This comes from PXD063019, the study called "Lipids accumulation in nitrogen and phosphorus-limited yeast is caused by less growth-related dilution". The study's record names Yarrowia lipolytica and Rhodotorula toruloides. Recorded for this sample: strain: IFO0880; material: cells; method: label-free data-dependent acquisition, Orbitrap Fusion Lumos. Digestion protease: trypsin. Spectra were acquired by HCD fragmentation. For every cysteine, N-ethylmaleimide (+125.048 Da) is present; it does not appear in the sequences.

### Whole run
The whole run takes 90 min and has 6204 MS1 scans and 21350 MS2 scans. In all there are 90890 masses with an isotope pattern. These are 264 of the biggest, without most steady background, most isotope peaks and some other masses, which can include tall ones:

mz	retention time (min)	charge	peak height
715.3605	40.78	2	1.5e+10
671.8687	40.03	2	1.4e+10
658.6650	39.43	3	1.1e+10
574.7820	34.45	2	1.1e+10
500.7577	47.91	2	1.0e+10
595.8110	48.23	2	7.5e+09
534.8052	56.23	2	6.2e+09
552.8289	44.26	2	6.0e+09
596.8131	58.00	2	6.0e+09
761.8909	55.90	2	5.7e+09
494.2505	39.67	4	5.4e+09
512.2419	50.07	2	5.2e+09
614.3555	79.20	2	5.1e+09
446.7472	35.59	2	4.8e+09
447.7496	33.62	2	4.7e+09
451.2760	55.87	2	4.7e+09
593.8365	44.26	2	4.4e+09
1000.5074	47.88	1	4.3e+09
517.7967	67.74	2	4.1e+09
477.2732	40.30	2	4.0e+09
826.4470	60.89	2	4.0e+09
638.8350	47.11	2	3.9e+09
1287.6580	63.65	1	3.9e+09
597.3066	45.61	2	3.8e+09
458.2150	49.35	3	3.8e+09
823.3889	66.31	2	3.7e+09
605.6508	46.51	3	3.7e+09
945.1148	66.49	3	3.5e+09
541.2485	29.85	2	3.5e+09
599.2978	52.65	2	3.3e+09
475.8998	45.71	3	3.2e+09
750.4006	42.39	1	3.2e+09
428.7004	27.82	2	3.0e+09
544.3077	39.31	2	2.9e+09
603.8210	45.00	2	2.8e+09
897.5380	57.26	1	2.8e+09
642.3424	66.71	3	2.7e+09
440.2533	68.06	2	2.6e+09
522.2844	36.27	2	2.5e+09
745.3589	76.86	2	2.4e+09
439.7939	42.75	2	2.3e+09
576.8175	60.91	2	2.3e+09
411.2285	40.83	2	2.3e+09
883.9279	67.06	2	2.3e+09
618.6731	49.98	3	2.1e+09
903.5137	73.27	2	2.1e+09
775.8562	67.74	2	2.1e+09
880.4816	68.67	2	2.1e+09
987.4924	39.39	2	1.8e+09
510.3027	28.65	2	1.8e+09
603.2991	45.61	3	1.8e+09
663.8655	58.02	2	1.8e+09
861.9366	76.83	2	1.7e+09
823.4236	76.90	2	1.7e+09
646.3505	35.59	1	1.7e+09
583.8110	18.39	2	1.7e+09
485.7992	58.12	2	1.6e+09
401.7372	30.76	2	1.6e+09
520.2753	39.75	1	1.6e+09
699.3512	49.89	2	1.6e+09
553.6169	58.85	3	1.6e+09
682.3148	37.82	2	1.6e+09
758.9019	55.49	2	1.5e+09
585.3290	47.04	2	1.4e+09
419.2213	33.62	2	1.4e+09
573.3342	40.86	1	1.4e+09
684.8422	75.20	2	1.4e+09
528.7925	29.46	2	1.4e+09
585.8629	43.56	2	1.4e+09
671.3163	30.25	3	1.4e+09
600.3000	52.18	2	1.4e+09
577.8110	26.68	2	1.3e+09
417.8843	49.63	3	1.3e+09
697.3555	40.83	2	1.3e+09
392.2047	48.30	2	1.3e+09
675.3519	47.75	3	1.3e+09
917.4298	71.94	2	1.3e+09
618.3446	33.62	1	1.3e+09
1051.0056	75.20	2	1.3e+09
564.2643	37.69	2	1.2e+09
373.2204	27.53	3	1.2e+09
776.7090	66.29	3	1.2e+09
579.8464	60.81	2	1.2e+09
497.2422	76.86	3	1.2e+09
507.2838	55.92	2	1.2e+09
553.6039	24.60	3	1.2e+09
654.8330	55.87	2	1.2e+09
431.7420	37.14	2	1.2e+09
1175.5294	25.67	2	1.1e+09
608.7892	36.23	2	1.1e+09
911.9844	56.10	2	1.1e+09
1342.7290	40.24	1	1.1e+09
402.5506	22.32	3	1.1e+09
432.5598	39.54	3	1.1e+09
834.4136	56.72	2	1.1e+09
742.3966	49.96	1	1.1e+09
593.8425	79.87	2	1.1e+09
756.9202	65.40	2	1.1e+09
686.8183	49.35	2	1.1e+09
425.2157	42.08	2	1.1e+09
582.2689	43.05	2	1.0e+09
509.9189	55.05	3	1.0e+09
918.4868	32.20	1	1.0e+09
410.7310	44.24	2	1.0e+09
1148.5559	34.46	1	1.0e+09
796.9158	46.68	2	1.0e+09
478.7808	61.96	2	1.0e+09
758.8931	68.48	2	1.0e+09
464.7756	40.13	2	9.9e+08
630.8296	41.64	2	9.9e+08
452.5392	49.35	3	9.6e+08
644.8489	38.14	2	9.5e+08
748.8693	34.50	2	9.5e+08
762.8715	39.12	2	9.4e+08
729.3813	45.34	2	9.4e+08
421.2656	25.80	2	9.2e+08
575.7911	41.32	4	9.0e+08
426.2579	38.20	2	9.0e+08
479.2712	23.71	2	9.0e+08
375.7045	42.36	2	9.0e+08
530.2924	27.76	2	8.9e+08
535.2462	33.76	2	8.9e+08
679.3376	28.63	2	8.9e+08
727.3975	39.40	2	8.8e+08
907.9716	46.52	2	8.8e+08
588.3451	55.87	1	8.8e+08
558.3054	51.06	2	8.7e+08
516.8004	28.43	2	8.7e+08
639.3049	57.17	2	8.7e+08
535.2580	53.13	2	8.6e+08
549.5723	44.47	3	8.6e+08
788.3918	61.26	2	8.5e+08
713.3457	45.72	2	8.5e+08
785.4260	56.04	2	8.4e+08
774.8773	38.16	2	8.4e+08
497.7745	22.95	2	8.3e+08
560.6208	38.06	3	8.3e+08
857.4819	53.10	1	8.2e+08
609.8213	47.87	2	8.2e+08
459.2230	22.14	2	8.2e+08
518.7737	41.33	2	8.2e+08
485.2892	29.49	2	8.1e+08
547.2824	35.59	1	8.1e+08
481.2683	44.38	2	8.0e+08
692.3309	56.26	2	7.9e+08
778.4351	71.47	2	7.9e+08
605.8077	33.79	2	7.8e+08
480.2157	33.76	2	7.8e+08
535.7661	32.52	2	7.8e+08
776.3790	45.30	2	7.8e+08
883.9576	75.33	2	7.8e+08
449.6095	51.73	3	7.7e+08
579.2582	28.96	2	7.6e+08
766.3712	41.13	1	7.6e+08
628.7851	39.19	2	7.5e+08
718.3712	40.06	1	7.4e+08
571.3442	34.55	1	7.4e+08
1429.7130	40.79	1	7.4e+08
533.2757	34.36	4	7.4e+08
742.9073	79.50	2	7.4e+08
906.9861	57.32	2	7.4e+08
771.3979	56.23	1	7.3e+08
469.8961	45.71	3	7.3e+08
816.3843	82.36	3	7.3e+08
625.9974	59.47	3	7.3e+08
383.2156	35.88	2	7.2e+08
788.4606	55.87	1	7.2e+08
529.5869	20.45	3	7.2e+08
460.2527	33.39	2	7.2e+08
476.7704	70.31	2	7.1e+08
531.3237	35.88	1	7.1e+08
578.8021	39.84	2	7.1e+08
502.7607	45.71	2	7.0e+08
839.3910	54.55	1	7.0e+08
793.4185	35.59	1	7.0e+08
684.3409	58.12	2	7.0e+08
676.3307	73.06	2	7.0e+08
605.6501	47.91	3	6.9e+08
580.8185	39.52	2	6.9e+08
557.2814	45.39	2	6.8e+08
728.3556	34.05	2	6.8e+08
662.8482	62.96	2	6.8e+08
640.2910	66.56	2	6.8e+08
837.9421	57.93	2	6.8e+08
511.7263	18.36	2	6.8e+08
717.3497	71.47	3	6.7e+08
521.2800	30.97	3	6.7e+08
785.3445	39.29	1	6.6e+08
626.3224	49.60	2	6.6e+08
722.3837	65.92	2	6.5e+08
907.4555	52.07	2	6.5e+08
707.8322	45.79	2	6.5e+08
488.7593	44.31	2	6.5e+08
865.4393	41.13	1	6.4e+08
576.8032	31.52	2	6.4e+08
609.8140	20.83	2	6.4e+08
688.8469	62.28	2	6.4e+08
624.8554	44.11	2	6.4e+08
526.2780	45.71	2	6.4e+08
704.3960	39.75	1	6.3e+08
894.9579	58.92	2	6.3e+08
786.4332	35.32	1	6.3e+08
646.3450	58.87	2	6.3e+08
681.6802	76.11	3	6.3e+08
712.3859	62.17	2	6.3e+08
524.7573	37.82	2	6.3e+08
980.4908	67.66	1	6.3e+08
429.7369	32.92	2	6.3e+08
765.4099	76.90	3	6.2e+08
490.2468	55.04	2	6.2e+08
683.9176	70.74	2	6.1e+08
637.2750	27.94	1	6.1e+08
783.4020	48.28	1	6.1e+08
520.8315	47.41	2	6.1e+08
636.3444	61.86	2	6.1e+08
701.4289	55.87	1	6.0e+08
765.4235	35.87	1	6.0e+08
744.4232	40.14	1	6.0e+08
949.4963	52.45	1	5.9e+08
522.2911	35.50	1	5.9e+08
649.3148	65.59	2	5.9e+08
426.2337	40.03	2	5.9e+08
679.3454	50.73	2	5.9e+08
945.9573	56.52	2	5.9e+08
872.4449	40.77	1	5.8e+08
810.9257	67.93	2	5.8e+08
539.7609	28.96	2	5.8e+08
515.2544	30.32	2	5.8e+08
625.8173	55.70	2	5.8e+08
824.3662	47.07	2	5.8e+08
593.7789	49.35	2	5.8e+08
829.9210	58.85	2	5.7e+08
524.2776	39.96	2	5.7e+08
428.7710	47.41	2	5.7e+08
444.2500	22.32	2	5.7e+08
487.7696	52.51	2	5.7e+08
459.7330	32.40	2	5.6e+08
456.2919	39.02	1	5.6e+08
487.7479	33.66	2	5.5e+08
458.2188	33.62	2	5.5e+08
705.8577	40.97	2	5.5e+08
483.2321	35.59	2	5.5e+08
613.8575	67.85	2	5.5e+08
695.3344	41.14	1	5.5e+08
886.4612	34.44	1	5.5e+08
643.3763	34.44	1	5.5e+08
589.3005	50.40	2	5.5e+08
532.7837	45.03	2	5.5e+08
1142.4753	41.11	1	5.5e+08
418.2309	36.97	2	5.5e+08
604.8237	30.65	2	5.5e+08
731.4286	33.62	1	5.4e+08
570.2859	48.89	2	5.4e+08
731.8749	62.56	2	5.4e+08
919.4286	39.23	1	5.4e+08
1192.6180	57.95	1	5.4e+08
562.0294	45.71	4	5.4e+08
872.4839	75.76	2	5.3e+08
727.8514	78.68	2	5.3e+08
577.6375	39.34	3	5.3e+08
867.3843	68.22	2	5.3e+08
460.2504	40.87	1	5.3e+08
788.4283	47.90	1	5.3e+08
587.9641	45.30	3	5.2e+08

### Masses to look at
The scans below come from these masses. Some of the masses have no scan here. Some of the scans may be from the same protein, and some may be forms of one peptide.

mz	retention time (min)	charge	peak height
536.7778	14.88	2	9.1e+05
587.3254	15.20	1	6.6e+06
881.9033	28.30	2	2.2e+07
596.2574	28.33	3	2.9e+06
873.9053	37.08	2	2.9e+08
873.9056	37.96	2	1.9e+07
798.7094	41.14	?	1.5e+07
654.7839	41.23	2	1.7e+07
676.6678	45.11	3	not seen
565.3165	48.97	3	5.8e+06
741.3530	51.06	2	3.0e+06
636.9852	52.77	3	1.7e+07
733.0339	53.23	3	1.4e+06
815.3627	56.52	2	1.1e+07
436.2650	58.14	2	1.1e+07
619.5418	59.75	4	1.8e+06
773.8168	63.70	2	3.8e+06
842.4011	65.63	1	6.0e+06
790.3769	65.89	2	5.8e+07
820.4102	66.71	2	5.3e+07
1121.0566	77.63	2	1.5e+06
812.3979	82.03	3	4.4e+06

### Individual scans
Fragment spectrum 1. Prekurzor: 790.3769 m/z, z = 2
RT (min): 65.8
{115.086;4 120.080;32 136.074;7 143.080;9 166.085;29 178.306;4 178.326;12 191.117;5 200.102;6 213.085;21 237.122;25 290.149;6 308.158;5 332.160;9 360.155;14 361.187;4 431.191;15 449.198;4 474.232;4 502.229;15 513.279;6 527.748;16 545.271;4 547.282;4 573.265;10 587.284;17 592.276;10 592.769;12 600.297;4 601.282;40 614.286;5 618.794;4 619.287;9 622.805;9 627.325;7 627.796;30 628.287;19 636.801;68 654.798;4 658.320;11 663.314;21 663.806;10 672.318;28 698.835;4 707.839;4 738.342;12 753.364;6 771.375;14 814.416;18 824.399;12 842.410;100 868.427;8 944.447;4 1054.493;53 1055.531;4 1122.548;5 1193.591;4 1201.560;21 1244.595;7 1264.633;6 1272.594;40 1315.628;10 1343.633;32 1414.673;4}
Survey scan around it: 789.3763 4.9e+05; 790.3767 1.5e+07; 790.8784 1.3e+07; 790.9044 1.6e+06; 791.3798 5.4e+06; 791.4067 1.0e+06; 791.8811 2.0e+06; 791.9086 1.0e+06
Putative IDs:
  NRLENGSAPDFAAAF (0.99)
Source protein: BY PROTMAP: gi|342320572|gb|EGU12512.1| putative Ran GTPase activator [Rhodotorula glutinis ATCC 204091] (FGENESH: predicted gene_7.25, A0A0K3CDJ9)
Peak labels: int AA-CO = 115.086, imm. F = 120.080, int AA = 143.080, y1 = 166.085, int PD = 213.085, y2 = 237.122, y3-H2O = 290.149, y3 = 308.158, int PDF = 360.155, y4-H2O = 361.187, int APDF = 431.191, int PDFAA = 502.229, b4 = 513.279, b10 2+ = 527.748, int PDFAAA = 573.265, b11-H2O 2+ = 592.276, b11-NH3 2+ = 592.769, b11 2+ = 601.282, b5 = 627.325, b12-H2O 2+ = 627.796, b12-NH3 2+ = 628.287, b12 2+ = 636.801, b13-H2O 2+ = 663.314, b13-NH3 2+ = 663.806, b13 2+ = 672.318, b14-H2O 2+ = 698.835, b14 2+ = 707.839, y7 = 738.342, b7-H2O = 753.364, b7 = 771.375, a8 = 814.416, b8-H2O = 824.399, b8 = 842.410, b10 = 1054.493, b11 = 1201.560, a12 = 1244.595, b12 = 1272.594, b13 = 1343.633, b14 = 1414.673

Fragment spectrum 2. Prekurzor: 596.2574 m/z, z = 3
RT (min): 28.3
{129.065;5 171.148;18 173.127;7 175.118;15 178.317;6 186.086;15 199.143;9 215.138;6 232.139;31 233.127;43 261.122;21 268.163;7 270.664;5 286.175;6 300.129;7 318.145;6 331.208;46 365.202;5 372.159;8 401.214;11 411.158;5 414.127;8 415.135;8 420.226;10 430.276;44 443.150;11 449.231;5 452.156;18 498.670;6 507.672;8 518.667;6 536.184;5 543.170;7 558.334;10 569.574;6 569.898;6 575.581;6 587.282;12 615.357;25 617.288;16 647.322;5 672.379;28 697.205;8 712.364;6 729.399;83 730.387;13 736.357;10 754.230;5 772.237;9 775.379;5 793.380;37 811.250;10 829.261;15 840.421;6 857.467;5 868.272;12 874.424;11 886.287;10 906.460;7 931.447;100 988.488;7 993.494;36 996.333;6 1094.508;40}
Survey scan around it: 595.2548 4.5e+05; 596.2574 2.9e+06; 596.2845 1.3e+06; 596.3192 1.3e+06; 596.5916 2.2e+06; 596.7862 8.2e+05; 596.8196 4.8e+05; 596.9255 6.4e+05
Putative IDs:
  ELM(+15.99)EGDGTGQGGGQVVGR, carrying an aluminium ion in place of three protons (+23.958 Da) at an undetermined site (0.90)
Source protein: Uncharacterized protein (AAT19DRAFT_16216, A0A2T0A635)
Peak labels: y1 = 175.118, y2 = 232.139, int GQGG = 300.129, y3 = 331.208, y8 2+ = 365.202, b3 = 414.127, y4 = 430.276, y10-NH3 2+ = 449.231, b4 = 543.170, y5 = 558.334, y6 = 615.357, y7 = 672.379, b6-H2O = 697.205, y8-NH3 = 712.364, y8 = 729.399, b7-H2O = 754.230, b7 = 772.237, y9-NH3 = 840.421, y9 = 857.467

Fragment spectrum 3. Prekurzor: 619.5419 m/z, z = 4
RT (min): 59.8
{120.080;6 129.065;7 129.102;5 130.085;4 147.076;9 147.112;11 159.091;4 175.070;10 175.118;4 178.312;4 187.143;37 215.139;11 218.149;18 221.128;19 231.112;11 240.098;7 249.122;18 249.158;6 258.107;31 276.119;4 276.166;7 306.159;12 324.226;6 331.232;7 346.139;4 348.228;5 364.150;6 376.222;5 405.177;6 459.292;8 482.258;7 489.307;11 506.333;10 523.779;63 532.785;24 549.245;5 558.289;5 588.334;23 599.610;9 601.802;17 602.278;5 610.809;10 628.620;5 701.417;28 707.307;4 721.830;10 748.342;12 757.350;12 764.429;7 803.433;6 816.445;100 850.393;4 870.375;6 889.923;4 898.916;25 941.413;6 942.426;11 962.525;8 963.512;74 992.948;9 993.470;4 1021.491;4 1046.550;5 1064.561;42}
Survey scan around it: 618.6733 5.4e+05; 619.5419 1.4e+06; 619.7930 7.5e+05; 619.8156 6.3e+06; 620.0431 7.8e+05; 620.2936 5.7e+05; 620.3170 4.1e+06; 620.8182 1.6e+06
Putative IDs:
  TIEFTSPWAGAHHVAYGTGADMR (0.99)
Source protein: BY PROTMAP: gi|472587848|gb|EMS25344.1| D-amino-acid oxidase [Rhodosporidium toruloides NP11] gi|647401650|emb|CDR48034.1| RHTO0S15e05270g1_1 [Rhodosporidium toruloides] (FGENESH: predicted gene_7.322, A0A0K3CLI5)
Peak labels: imm. F = 120.080, imm. W = 159.091, y1 = 175.118, a2 = 187.143, b2 = 215.139, y2 = 306.159, y5 = 549.245, y17 3+ = 599.610, y18 3+ = 628.620, y7 = 707.307, y14 2+ = 721.830, y15-H2O 2+ = 748.342, y15 2+ = 757.350, y16 2+ = 850.393, y8 = 870.375, y17 2+ = 898.916, y9 = 941.413, y18 2+ = 942.426, y19 2+ = 992.948
Apparently also in the isolation window: SSTFDLEQIAK (2+, m/z 619.82): y1 = 147.112, b2 = 175.070, y2 = 218.149, b3 = 276.119, y3 = 331.232, y4 = 459.292, y5 = 588.334, y6 = 701.417, y7 = 816.445, y8 = 963.512, y9 = 1064.561

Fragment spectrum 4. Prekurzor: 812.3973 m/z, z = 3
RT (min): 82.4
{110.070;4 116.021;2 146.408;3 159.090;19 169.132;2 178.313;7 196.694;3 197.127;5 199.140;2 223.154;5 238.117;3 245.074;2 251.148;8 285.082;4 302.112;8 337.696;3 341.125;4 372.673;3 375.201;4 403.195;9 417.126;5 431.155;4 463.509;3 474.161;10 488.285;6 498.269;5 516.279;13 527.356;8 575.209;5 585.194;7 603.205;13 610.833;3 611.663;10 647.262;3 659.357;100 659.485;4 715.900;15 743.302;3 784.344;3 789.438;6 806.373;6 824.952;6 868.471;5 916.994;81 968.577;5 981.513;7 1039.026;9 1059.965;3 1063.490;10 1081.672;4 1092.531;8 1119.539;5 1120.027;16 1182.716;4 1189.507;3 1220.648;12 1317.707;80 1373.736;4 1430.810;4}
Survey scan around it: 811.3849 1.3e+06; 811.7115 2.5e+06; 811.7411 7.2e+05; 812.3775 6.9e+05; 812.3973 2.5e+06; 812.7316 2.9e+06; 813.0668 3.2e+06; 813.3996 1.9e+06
Putative IDs:
  GDWDEPSAFLPPSMVVQHGPLR (0.90)
Source protein: Vacuolar protein sorting-associated protein 29 (FGENESH: predicted gene_6.161, A0A0K3CEM8)
Peak labels: imm. H = 110.070, imm. W = 159.090, int DE = 245.074, int DW = 302.112, b3-H2O = 341.125, int PSAF = 403.195, int WDE = 431.155, b4 = 474.161, int PSAFL = 516.279, a5 = 575.209, b5-H2O = 585.194, b5 = 603.205, y11 2+ = 610.833, y12 2+ = 659.357, y13 2+ = 715.900, y14 2+ = 789.438, y15 2+ = 824.952, y16 2+ = 868.471, y17 2+ = 916.994, y18 2+ = 981.513, y19 2+ = 1039.026, y11 = 1220.648, y12 = 1317.707, y13 = 1430.810

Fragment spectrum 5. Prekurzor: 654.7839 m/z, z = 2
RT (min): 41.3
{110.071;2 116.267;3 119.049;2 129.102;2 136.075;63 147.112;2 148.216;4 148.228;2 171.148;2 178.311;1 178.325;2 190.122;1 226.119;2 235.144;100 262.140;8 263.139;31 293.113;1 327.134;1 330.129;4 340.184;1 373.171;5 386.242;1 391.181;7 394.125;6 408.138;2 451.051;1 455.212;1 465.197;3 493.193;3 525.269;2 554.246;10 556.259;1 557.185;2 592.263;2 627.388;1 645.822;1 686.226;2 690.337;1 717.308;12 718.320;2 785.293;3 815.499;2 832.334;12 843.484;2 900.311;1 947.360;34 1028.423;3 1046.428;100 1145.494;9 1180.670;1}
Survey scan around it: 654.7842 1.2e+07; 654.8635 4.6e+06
Putative IDs:
  YVVDDYYEDK (0.99)
Source protein: RHTO0S01e06612g1_1 (RHTO0S_01e06612g, A0A061ADZ6)
Peak labels: y1-H2O = 129.102, imm. Y = 136.075, y1 = 147.112, a2 = 235.144, y2 = 262.140, b2 = 263.139, int YE = 293.113, int YY = 327.134, int VDD = 330.129, y3-H2O = 373.171, y3 = 391.181, int DDY = 394.125, int YED = 408.138, int VDDY = 493.193, y4 = 554.246, int DDYY = 557.185, b5 = 592.263, y5 = 717.308, y6 = 832.334, y7 = 947.360, y8-H2O = 1028.423, y8 = 1046.428, y9 = 1145.494

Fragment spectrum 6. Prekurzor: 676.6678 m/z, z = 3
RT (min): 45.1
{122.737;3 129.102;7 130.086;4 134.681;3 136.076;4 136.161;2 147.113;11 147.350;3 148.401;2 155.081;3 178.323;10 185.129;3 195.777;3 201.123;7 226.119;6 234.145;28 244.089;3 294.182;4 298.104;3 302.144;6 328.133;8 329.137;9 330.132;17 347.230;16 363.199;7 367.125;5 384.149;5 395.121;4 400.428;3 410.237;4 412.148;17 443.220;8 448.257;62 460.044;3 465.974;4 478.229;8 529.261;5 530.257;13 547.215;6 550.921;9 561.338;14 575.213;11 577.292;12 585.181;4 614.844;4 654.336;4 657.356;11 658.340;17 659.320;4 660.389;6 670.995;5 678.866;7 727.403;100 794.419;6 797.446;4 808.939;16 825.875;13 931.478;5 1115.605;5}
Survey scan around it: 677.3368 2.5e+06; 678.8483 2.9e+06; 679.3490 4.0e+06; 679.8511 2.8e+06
Putative IDs: no reliable match

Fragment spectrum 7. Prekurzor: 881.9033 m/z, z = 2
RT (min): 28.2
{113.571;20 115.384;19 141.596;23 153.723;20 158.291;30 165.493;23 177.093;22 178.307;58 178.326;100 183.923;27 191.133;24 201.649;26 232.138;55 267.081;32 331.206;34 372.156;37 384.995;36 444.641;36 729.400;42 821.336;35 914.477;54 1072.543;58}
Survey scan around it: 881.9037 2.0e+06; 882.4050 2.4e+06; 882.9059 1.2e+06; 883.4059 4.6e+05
Relative to scan 2, the neutral mass is about 23.96 Da lighter. The peaks in common include scan 2's y2, y3 and y8.
Putative IDs:
  ELM(+15.99)EGDGTGQGGGQVVGR (0.90)
Source protein: Uncharacterized protein (AAT19DRAFT_16216, A0A2T0A635)
Peak labels: y2 = 232.138, y3 = 331.206, b3-H2O = 372.156, y8 = 729.400, y10 = 914.477, y12 = 1072.543

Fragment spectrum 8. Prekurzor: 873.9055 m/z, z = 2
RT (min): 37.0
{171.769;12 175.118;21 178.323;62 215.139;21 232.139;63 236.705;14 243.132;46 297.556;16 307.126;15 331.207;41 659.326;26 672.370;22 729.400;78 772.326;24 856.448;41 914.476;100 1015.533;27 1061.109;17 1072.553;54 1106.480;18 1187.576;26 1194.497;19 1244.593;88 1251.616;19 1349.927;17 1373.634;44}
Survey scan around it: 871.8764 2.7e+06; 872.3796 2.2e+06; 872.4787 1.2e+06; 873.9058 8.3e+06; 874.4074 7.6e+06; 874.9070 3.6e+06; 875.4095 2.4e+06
Compared with scan 7, the neutral mass is about 16.00 Da lighter. Shared peaks include scan 7's y2, y3, y8, y10 and y12.
Putative IDs:
  ELMEGDGTGQGGGQVVGR (0.99)
Source protein: Uncharacterized protein (AAT19DRAFT_16216, A0A2T0A635)
Peak labels: y1 = 175.118, a2 = 215.139, y2 = 232.139, b2 = 243.132, y3 = 331.207, y7 = 672.370, y8 = 729.400, y10 = 914.476, y11 = 1015.533, y12 = 1072.553, y13 = 1187.576, y14 = 1244.593, y15 = 1373.634

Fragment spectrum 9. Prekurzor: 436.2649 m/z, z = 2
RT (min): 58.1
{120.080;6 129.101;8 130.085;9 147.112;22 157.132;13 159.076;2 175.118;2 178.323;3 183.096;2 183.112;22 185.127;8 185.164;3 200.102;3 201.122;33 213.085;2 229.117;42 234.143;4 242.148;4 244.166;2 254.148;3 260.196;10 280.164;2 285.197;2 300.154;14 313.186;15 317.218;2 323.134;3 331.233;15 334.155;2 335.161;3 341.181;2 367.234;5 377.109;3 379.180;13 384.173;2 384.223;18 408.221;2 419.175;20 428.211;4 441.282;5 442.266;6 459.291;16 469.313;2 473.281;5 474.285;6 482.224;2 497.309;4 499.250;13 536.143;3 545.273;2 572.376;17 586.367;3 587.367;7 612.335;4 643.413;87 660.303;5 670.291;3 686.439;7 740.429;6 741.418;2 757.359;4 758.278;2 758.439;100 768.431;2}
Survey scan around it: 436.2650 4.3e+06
Putative IDs:
  DLAAQLLK (0.80)
  LDAAQLLK (0.10)
The peaks leave doubt about the order of one residue pair.
Source protein: BY PROTMAP: gi|342321004|gb|EGU12942.1| 2-dehydropantoate 2-reductase [Rhodotorula glutinis ATCC 204091] (FGENESH: predicted gene_5.466, A0A0K3CEW0), if the peptide is right
Peak labels (first sequence): y1-H2O = 129.101, y1-NH3 = 130.085, y1 = 147.112, a2 = 201.122, b2 = 229.117, y2 = 260.196, b3 = 300.154, int AQL = 313.186, int LAAQ = 384.223, b5-NH3 = 482.224, b5 = 499.250, y5 = 572.376, b6 = 612.335, y6 = 643.413

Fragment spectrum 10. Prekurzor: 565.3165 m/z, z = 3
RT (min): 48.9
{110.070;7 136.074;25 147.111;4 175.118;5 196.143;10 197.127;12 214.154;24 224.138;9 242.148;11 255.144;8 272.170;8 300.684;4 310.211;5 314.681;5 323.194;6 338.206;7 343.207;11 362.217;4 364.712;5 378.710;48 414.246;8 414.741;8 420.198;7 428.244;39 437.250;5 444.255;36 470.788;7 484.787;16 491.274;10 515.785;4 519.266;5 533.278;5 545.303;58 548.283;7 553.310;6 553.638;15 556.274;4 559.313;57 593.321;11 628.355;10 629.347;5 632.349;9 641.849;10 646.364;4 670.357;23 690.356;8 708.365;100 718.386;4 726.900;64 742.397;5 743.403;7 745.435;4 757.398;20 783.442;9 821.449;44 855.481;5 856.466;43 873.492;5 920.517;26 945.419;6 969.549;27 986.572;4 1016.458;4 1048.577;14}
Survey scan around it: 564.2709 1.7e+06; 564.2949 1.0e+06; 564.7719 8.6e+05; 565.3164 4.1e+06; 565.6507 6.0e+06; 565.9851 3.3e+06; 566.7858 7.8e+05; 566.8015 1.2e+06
Putative IDs:
  QLIGPHQVIYTTAPR (0.99)
Source protein: Uncharacterized protein (AAT19DRAFT_16216, A0A2T0A635)
Peak labels: imm. H = 110.070, imm. Y = 136.074, y1 = 175.118, a2 = 214.154, b2-H2O = 224.138, b2 = 242.148, y2-NH3 = 255.144, y2 = 272.170, b6-H2O 2+ = 314.681, b3-NH3 = 338.206, y3 = 343.207, b7-H2O 2+ = 378.710, int GPHQ = 420.198, b8-H2O 2+ = 428.244, b8 2+ = 437.250, y4 = 444.255, b9-H2O 2+ = 484.787, y9-H2O 2+ = 515.785, y5 = 545.303, parent-H2O 3+ = 559.313, y10 2+ = 593.321, b6-H2O = 628.355, y11 2+ = 641.849, b6 = 646.364, y12 2+ = 670.357, y6-H2O = 690.356, y6 = 708.365, y13-NH3 2+ = 718.386, y13 2+ = 726.900, b7-NH3 = 757.398, y14 2+ = 783.442, y7 = 821.449, b8-H2O = 855.481, b8-NH3 = 856.466, b8 = 873.492, y8 = 920.517, b9-NH3 = 969.549, b9 = 986.572, y9 = 1048.577

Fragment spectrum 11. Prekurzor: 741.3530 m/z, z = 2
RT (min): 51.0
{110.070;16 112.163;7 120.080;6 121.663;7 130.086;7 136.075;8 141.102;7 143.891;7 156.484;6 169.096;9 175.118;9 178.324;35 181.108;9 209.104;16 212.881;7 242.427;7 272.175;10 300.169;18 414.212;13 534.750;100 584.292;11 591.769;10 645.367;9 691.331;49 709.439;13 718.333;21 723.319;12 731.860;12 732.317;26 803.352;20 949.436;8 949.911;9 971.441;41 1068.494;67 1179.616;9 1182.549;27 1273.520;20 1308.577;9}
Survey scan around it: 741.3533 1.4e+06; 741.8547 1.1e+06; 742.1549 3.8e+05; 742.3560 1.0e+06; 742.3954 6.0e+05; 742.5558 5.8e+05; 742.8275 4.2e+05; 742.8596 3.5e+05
Putative IDs:
  LWNPPAPDSDVDR (0.90)
Source protein: Uncharacterized protein (AAT19DRAFT_16216, A0A2T0A635)
Peak labels: int PA-CO = 141.102, int PA = 169.096, y1 = 175.118, a2 = 272.175, b2 = 300.169, b3 = 414.212, y10 2+ = 534.750, y11 2+ = 591.769, y7 = 803.352, y9 = 971.441, y10 = 1068.494

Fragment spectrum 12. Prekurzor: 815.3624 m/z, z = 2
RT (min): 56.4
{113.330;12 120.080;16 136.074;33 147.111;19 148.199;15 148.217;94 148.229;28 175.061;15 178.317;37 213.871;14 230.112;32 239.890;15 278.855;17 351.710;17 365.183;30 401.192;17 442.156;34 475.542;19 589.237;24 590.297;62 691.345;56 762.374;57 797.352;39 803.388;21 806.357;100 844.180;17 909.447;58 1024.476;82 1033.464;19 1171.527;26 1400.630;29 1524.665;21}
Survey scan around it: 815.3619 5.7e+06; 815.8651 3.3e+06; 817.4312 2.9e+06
Putative IDs:
  QTDNFDFATGPASMK (0.99)
Source protein: Glycoside hydrolase family 26 protein (Rt10032_c11g4601, A0A511KM42)
Peak labels: imm. F = 120.080, y1 = 147.111, b2 = 230.112, y3 = 365.183, b4-NH3 = 442.156, b5-NH3 = 589.237, y6 = 590.297, y7 = 691.345, y8 = 762.374, parent-H2O 2+ = 806.357, y9 = 909.447, y10 = 1024.476, y11 = 1171.527, y13 = 1400.630

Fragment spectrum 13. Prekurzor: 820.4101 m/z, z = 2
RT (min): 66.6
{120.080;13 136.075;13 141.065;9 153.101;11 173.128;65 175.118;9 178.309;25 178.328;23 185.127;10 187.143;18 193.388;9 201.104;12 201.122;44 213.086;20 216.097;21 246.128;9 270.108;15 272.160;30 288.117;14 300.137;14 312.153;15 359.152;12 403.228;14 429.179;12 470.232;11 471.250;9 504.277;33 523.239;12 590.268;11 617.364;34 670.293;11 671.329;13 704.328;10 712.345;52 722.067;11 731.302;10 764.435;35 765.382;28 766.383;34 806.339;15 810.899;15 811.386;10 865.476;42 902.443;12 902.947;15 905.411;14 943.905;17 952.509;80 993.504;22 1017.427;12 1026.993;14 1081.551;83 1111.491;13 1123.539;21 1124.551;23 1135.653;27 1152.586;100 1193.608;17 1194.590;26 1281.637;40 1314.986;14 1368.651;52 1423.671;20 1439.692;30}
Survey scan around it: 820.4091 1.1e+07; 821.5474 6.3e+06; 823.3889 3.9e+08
Putative IDs: unknown

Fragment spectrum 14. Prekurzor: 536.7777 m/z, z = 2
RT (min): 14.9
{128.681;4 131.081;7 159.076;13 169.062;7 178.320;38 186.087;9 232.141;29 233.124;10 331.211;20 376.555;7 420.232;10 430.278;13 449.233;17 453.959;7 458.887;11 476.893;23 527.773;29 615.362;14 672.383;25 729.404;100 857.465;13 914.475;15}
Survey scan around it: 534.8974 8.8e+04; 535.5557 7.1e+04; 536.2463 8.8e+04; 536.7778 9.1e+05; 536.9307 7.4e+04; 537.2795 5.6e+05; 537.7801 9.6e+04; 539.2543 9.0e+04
Relative to scan 8, the neutral mass is about 674.26 Da lighter. The peaks in common include scan 8's y2, y3, y7, y8 and y10.
Putative IDs:
  GTGQGGGQVVGR (0.99)
Source protein: Uncharacterized protein (AAT19DRAFT_16216, A0A2T0A635)
Peak labels: a2 = 131.081, b2 = 159.076, int GQ = 186.087, y2 = 232.141, y3 = 331.211, y4 = 430.278, y10-NH3 2+ = 449.233, parent-H2O 2+ = 527.773, y6 = 615.362, y7 = 672.383, y8 = 729.404, y9 = 857.465, y10 = 914.475

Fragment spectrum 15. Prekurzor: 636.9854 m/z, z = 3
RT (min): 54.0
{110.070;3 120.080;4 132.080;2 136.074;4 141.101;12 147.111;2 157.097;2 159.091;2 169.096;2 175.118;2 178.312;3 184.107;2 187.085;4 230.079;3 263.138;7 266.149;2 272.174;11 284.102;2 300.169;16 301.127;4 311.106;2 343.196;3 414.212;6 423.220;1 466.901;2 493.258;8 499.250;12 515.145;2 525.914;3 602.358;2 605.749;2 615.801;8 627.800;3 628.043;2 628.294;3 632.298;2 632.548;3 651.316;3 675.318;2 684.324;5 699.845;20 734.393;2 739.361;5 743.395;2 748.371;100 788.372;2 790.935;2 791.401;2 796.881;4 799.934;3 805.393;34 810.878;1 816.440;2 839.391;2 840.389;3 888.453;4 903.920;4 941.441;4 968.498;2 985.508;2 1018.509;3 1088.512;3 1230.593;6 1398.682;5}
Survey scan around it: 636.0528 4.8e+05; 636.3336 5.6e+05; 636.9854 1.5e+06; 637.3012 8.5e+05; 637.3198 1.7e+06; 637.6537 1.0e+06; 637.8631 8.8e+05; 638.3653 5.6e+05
Compared with scan 11, this peptide measures about 427.24 Da heavier. Shared peaks include that scan's b2 and b3. Shifted by that mass, divided by the ion's charge: that scan's y1 to 602.358 (y5 here), y7 to 1230.593 (y11 here), y9 to 1398.682 (y13 here), y10 2+ to 748.371 (y14 2+ here), y11 2+ to 805.393 (y15 2+ here).
Putative IDs:
  LWNPPAPDSDVDRGLEK (0.99)
Source protein: Uncharacterized protein (AAT19DRAFT_16216, A0A2T0A635)
Peak labels: int PA-CO = 141.101, y1 = 147.111, imm. W = 159.091, int PA = 169.096, int PPA = 266.149, a2 = 272.174, b2 = 300.169, int WN = 301.127, b3 = 414.212, b4-H2O = 493.258, y14 3+ = 499.250, y5 = 602.358, y11 2+ = 615.801, y12 2+ = 651.316, y13 2+ = 699.845, y14-H2O 2+ = 739.361, y14 2+ = 748.371, y15-NH3 2+ = 796.881, y15 2+ = 805.393, y9 = 1018.509, y11 = 1230.593, y13 = 1398.682

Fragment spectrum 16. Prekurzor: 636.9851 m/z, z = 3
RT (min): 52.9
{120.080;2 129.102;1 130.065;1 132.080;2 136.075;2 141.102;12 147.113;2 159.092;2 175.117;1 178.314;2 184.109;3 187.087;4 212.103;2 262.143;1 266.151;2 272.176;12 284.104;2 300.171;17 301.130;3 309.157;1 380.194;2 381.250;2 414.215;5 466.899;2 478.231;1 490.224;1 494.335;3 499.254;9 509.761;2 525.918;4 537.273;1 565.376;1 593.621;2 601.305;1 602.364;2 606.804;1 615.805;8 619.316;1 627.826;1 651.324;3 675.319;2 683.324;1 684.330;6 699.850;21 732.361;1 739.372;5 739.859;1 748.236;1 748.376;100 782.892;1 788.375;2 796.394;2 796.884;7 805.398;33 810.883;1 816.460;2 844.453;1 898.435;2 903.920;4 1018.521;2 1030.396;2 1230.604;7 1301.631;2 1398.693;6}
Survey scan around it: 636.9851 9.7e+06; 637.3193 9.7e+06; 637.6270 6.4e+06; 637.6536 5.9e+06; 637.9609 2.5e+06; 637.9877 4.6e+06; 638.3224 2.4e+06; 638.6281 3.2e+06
The same precursor as scan 15. Recurring here: scan 15's y11, y11 2+, y12 2+, y13, y13 2+, y14 2+, y14 3+ and y15 2+.
Putative IDs:
  LWNPPAPDSDVDRGLEK (0.99)
Source protein: Uncharacterized protein (AAT19DRAFT_16216, A0A2T0A635)
Peak labels: y1-H2O = 129.102, y1 = 147.113, imm. W = 159.092, int NP-CO = 184.109, int NP = 212.103, int PPA = 266.151, a2 = 272.176, b2 = 300.171, int WN = 301.130, int NPP = 309.157, int NPPA = 380.194, b3 = 414.215, int PPAPD = 478.231, y14 3+ = 499.254, y9 2+ = 509.761, y5 = 602.364, y11-H2O 2+ = 606.804, y11 2+ = 615.805, y12 2+ = 651.324, y13 2+ = 699.850, y14-H2O 2+ = 739.372, y14-NH3 2+ = 739.859, y14 2+ = 748.376, y15-H2O 2+ = 796.394, y15-NH3 2+ = 796.884, y15 2+ = 805.398, y7 = 816.460, y16 2+ = 898.435, y9 = 1018.521, y11 = 1230.604, y12 = 1301.631, y13 = 1398.693

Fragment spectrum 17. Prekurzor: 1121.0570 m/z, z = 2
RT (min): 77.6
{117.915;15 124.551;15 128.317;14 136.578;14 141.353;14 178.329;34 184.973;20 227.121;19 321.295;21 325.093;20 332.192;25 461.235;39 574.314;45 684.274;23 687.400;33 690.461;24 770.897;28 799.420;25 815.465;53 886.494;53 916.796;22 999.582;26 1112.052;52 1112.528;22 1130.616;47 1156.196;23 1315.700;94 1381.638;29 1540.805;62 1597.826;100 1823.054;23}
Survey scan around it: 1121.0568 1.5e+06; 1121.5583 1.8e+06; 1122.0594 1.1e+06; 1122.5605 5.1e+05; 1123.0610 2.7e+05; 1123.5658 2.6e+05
Putative IDs:
  LNNNGMGPQGGAMIAGALLENAK (0.99)
Source protein: BY PROTMAP: gi|342320572|gb|EGU12512.1| putative Ran GTPase activator [Rhodotorula glutinis ATCC 204091] (FGENESH: predicted gene_7.25, A0A0K3CDJ9)
Peak labels: y3 = 332.192, y4 = 461.235, y5 = 574.314, b7-NH3 = 684.274, y6 = 687.400, y16 2+ = 770.897, y17 2+ = 799.420, y8 = 815.465, y9 = 886.494, y10 = 999.582, parent-H2O 2+ = 1112.052, parent-NH3 2+ = 1112.528, y11 = 1130.616, y14 = 1315.700, y16 = 1540.805, y17 = 1597.826

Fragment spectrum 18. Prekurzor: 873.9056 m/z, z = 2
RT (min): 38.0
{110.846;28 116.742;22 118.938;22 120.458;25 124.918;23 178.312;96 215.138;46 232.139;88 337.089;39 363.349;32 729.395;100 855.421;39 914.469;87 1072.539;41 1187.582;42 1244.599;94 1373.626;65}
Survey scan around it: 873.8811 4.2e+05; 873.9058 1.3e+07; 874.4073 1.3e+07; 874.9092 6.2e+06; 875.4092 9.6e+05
Same precursor as scan 8. The peaks in common include scan 8's y2, y8, y10, y12, y13, y14 and y15.
Putative IDs:
  ELMEGDGTGQGGGQVVGR (0.90)
Source protein: Uncharacterized protein (AAT19DRAFT_16216, A0A2T0A635)
Peak labels: a2 = 215.138, y2 = 232.139, y8 = 729.395, y10 = 914.469, y12 = 1072.539, y13 = 1187.582, y14 = 1244.599, y15 = 1373.626

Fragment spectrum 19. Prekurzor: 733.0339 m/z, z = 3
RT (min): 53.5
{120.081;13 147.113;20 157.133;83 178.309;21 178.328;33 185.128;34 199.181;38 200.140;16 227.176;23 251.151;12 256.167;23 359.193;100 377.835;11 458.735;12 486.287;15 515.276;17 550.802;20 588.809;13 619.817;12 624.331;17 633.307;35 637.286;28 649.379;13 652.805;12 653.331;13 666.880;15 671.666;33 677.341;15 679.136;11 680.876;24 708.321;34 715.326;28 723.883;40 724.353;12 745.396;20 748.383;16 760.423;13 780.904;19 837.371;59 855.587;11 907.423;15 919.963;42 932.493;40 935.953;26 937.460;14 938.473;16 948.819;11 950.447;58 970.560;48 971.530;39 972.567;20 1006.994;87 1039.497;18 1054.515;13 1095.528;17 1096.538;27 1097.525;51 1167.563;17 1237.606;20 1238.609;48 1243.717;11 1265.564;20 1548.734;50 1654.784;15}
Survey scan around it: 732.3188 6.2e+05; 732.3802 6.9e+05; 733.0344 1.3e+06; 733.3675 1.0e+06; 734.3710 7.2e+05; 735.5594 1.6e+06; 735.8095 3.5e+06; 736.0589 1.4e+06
Putative IDs:
  AIAAGHKPGEPAFLEAYDPDK (0.99)
Source protein: RHTO0S01e06612g1_1 (RHTO0S_01e06612g, A0A061ADZ6)
Peak labels: imm. F = 120.081, y1 = 147.113, a2 = 157.133, b2 = 185.128, b3 = 256.167, y3 = 359.193, b11 2+ = 515.276, b12 2+ = 550.802, b13 2+ = 624.331, y11 2+ = 633.307, y5 = 637.286, b7 = 649.379, y19 3+ = 671.666, b14 2+ = 680.876, y6 = 708.321, b15 2+ = 745.396, b16 2+ = 780.904, y7 = 837.371, b18 2+ = 919.963, b10 = 932.493, y17 2+ = 935.953, y8 = 950.447, y19 2+ = 1006.994, y20-H2O 2+ = 1054.515, y9 = 1097.525, y14 = 1548.734

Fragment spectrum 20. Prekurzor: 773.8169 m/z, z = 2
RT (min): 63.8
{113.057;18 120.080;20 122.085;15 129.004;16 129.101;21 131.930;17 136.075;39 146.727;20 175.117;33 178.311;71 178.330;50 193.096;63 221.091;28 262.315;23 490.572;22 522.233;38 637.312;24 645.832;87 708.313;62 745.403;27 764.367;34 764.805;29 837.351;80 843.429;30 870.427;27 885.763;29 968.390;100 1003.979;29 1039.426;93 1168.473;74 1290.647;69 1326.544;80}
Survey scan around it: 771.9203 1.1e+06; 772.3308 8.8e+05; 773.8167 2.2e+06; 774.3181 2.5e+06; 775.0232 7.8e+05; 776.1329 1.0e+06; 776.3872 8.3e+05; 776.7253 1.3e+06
Putative IDs:
  GYGTEAMEWMSER (0.99)
Source protein: Putative GNAT family acetyltransferase (FGENESH: predicted gene_10.294, A0A0K3CQW1)
Peak labels: imm. Y = 136.075, y1 = 175.117, a2 = 193.096, b2 = 221.091, y4 = 522.233, y5 = 708.313, parent-H2O 2+ = 764.805, y6 = 837.351, y7 = 968.390, y8 = 1039.426, y9 = 1168.473, y11 = 1326.544

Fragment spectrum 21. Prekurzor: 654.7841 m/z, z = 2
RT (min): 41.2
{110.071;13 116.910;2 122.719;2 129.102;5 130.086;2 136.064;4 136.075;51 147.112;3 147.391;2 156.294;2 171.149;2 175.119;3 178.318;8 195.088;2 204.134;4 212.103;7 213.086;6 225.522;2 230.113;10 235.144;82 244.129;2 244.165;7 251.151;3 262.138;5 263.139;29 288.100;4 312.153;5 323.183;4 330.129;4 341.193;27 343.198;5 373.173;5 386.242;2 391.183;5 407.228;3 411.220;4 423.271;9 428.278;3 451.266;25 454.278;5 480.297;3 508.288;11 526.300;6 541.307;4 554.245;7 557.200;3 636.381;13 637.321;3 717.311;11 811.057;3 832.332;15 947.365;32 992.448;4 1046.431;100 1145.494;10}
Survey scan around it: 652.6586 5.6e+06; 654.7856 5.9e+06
Same precursor as scan 5 and at about the same time. Recurring here: scan 5's y2, y3, y4, y5, y6, y7, y8 and y9.
Putative IDs:
  YVVDDYYEDK (0.99)
Source protein: RHTO0S01e06612g1_1 (RHTO0S_01e06612g, A0A061ADZ6)
Peak labels: y1-H2O = 129.102, y1-NH3 = 130.086, imm. Y = 136.075, y1 = 147.112, a2 = 235.144, y2-H2O = 244.129, y2 = 262.138, b2 = 263.139, int VDD = 330.129, y3-H2O = 373.173, y3 = 391.183, y4 = 554.245, y5 = 717.311, y6 = 832.332, y7 = 947.365, y8 = 1046.431, y9 = 1145.494

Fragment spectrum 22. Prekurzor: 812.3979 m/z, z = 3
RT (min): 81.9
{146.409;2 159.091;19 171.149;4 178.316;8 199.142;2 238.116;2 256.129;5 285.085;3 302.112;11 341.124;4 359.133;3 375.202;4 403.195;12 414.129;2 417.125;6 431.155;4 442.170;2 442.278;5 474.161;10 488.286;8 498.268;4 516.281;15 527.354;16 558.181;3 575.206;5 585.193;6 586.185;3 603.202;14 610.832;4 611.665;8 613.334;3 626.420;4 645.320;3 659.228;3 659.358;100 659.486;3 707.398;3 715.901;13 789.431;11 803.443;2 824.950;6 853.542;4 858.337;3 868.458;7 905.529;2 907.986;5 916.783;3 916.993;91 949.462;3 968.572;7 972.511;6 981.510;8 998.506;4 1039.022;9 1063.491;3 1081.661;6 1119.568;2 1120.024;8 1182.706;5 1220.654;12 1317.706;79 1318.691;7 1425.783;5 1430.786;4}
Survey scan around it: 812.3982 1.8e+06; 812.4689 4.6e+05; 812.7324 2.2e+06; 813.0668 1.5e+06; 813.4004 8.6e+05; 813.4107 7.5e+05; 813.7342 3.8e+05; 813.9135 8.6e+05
The same precursor as scan 4. Recurring here: scan 4's y13, y13 2+, y14 2+, y15 2+, y16 2+, y17 2+, y18 2+ and y19 2+.
Putative IDs:
  GDWDEPSAFLPPSMVVQHGPLR (0.99)
Source protein: Vacuolar protein sorting-associated protein 29 (FGENESH: predicted gene_6.161, A0A0K3CEM8)
Peak labels: imm. W = 159.091, int VV-CO = 171.149, int VV = 199.142, int PSA-H2O = 238.116, int PSA = 256.129, int DW = 302.112, b3-H2O = 341.124, b3 = 359.133, int PSAF = 403.195, int WDE = 431.155, y4 = 442.278, b4 = 474.161, int PSAFL = 516.281, a5 = 575.206, b5-H2O = 585.193, b5 = 603.202, y11 2+ = 610.832, int PSAFLP = 613.334, y12 2+ = 659.358, y6 = 707.398, y13 2+ = 715.901, y14 2+ = 789.431, y15 2+ = 824.950, y16 2+ = 868.458, y8 = 905.529, y17-H2O 2+ = 907.986, y17 2+ = 916.993, y18-H2O 2+ = 972.511, y18 2+ = 981.510, y19 2+ = 1039.022, y11 = 1220.654, y12 = 1317.706, y13 = 1430.786

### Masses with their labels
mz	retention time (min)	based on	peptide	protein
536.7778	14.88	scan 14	GTGQGGGQVVGR	Uncharacterized protein (A0A2T0A635)
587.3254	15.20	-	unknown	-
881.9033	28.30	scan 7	ELM(+15.99)EGDGTGQGGGQVVGR	Uncharacterized protein (A0A2T0A635)
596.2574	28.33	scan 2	ELM(+15.99)EGDGTGQGGGQVVGR with an aluminium ion in place of three protons (+23.958 Da) (unlocalised)	Uncharacterized protein (A0A2T0A635)
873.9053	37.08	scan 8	ELMEGDGTGQGGGQVVGR	Uncharacterized protein (A0A2T0A635)
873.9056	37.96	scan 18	ELMEGDGTGQGGGQVVGR	Uncharacterized protein (A0A2T0A635)
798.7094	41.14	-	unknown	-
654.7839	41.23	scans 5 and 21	YVVDDYYEDK	RHTO0S01e06612g1_1 (A0A061ADZ6)
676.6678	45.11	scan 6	unknown	-
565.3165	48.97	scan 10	QLIGPHQVIYTTAPR	Uncharacterized protein (A0A2T0A635)
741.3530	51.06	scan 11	LWNPPAPDSDVDR	Uncharacterized protein (A0A2T0A635)
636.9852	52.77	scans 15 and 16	LWNPPAPDSDVDRGLEK	Uncharacterized protein (A0A2T0A635)
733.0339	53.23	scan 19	AIAAGHKPGEPAFLEAYDPDK	RHTO0S01e06612g1_1 (A0A061ADZ6)
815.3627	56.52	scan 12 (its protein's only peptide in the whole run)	QTDNFDFATGPASMK	Glycoside hydrolase family 26 protein (A0A511KM42) (rests on one peptide)
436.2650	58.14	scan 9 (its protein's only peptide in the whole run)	DLAAQLLK (uncertain)	BY PROTMAP: gi|342321004|gb|EGU12942.1| 2-dehydropantoate 2-reductase [Rhodotorula glutinis ATCC 204091] (A0A0K3CEW0), if the peptide is right (rests on one peptide)
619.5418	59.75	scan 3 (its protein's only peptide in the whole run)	TIEFTSPWAGAHHVAYGTGADMR	BY PROTMAP: gi|472587848|gb|EMS25344.1| D-amino-acid oxidase [Rhodosporidium toruloides NP11] gi|647401650|emb|CDR48034.1| RHTO0S15e05270g1_1 [Rhodosporidium toruloides] (A0A0K3CLI5) (rests on one peptide)
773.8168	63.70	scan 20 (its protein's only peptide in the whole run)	GYGTEAMEWMSER	Putative GNAT family acetyltransferase (A0A0K3CQW1) (rests on one peptide)
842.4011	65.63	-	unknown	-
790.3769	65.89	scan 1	NRLENGSAPDFAAAF	BY PROTMAP: gi|342320572|gb|EGU12512.1| putative Ran GTPase activator [Rhodotorula glutinis ATCC 204091] (A0A0K3CDJ9)
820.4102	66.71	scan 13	unknown	-
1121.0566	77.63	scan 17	LNNNGMGPQGGAMIAGALLENAK	BY PROTMAP: gi|342320572|gb|EGU12512.1| putative Ran GTPase activator [Rhodotorula glutinis ATCC 204091] (A0A0K3CDJ9)
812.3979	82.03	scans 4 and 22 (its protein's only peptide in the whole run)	GDWDEPSAFLPPSMVVQHGPLR	Vacuolar protein sorting-associated protein 29 (A0A0K3CEM8) (rests on one peptide)

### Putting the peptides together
- Scans 1 and 17: 2 peptides of BY PROTMAP: gi|342320572|gb|EGU12512.1| putative Ran GTPase activator [Rhodotorula glutinis ATCC 204091] (FGENESH: predicted gene_7.25, A0A0K3CDJ9). These scans cover residues 127-149 and 178-192 of its 404 residues.
- Scans 2, 7, 8, 10, 11, 14, 15, 16 and 18: 5 peptides of Uncharacterized protein (AAT19DRAFT_16216, A0A2T0A635). These scans cover residues 101-115, 129-145 and 180-197 of its 212 residues.
- Scans 5, 19 and 21: 2 peptides of RHTO0S01e06612g1_1 (RHTO0S_01e06612g, A0A061ADZ6). These scans cover residues 247-277 of its 603 residues.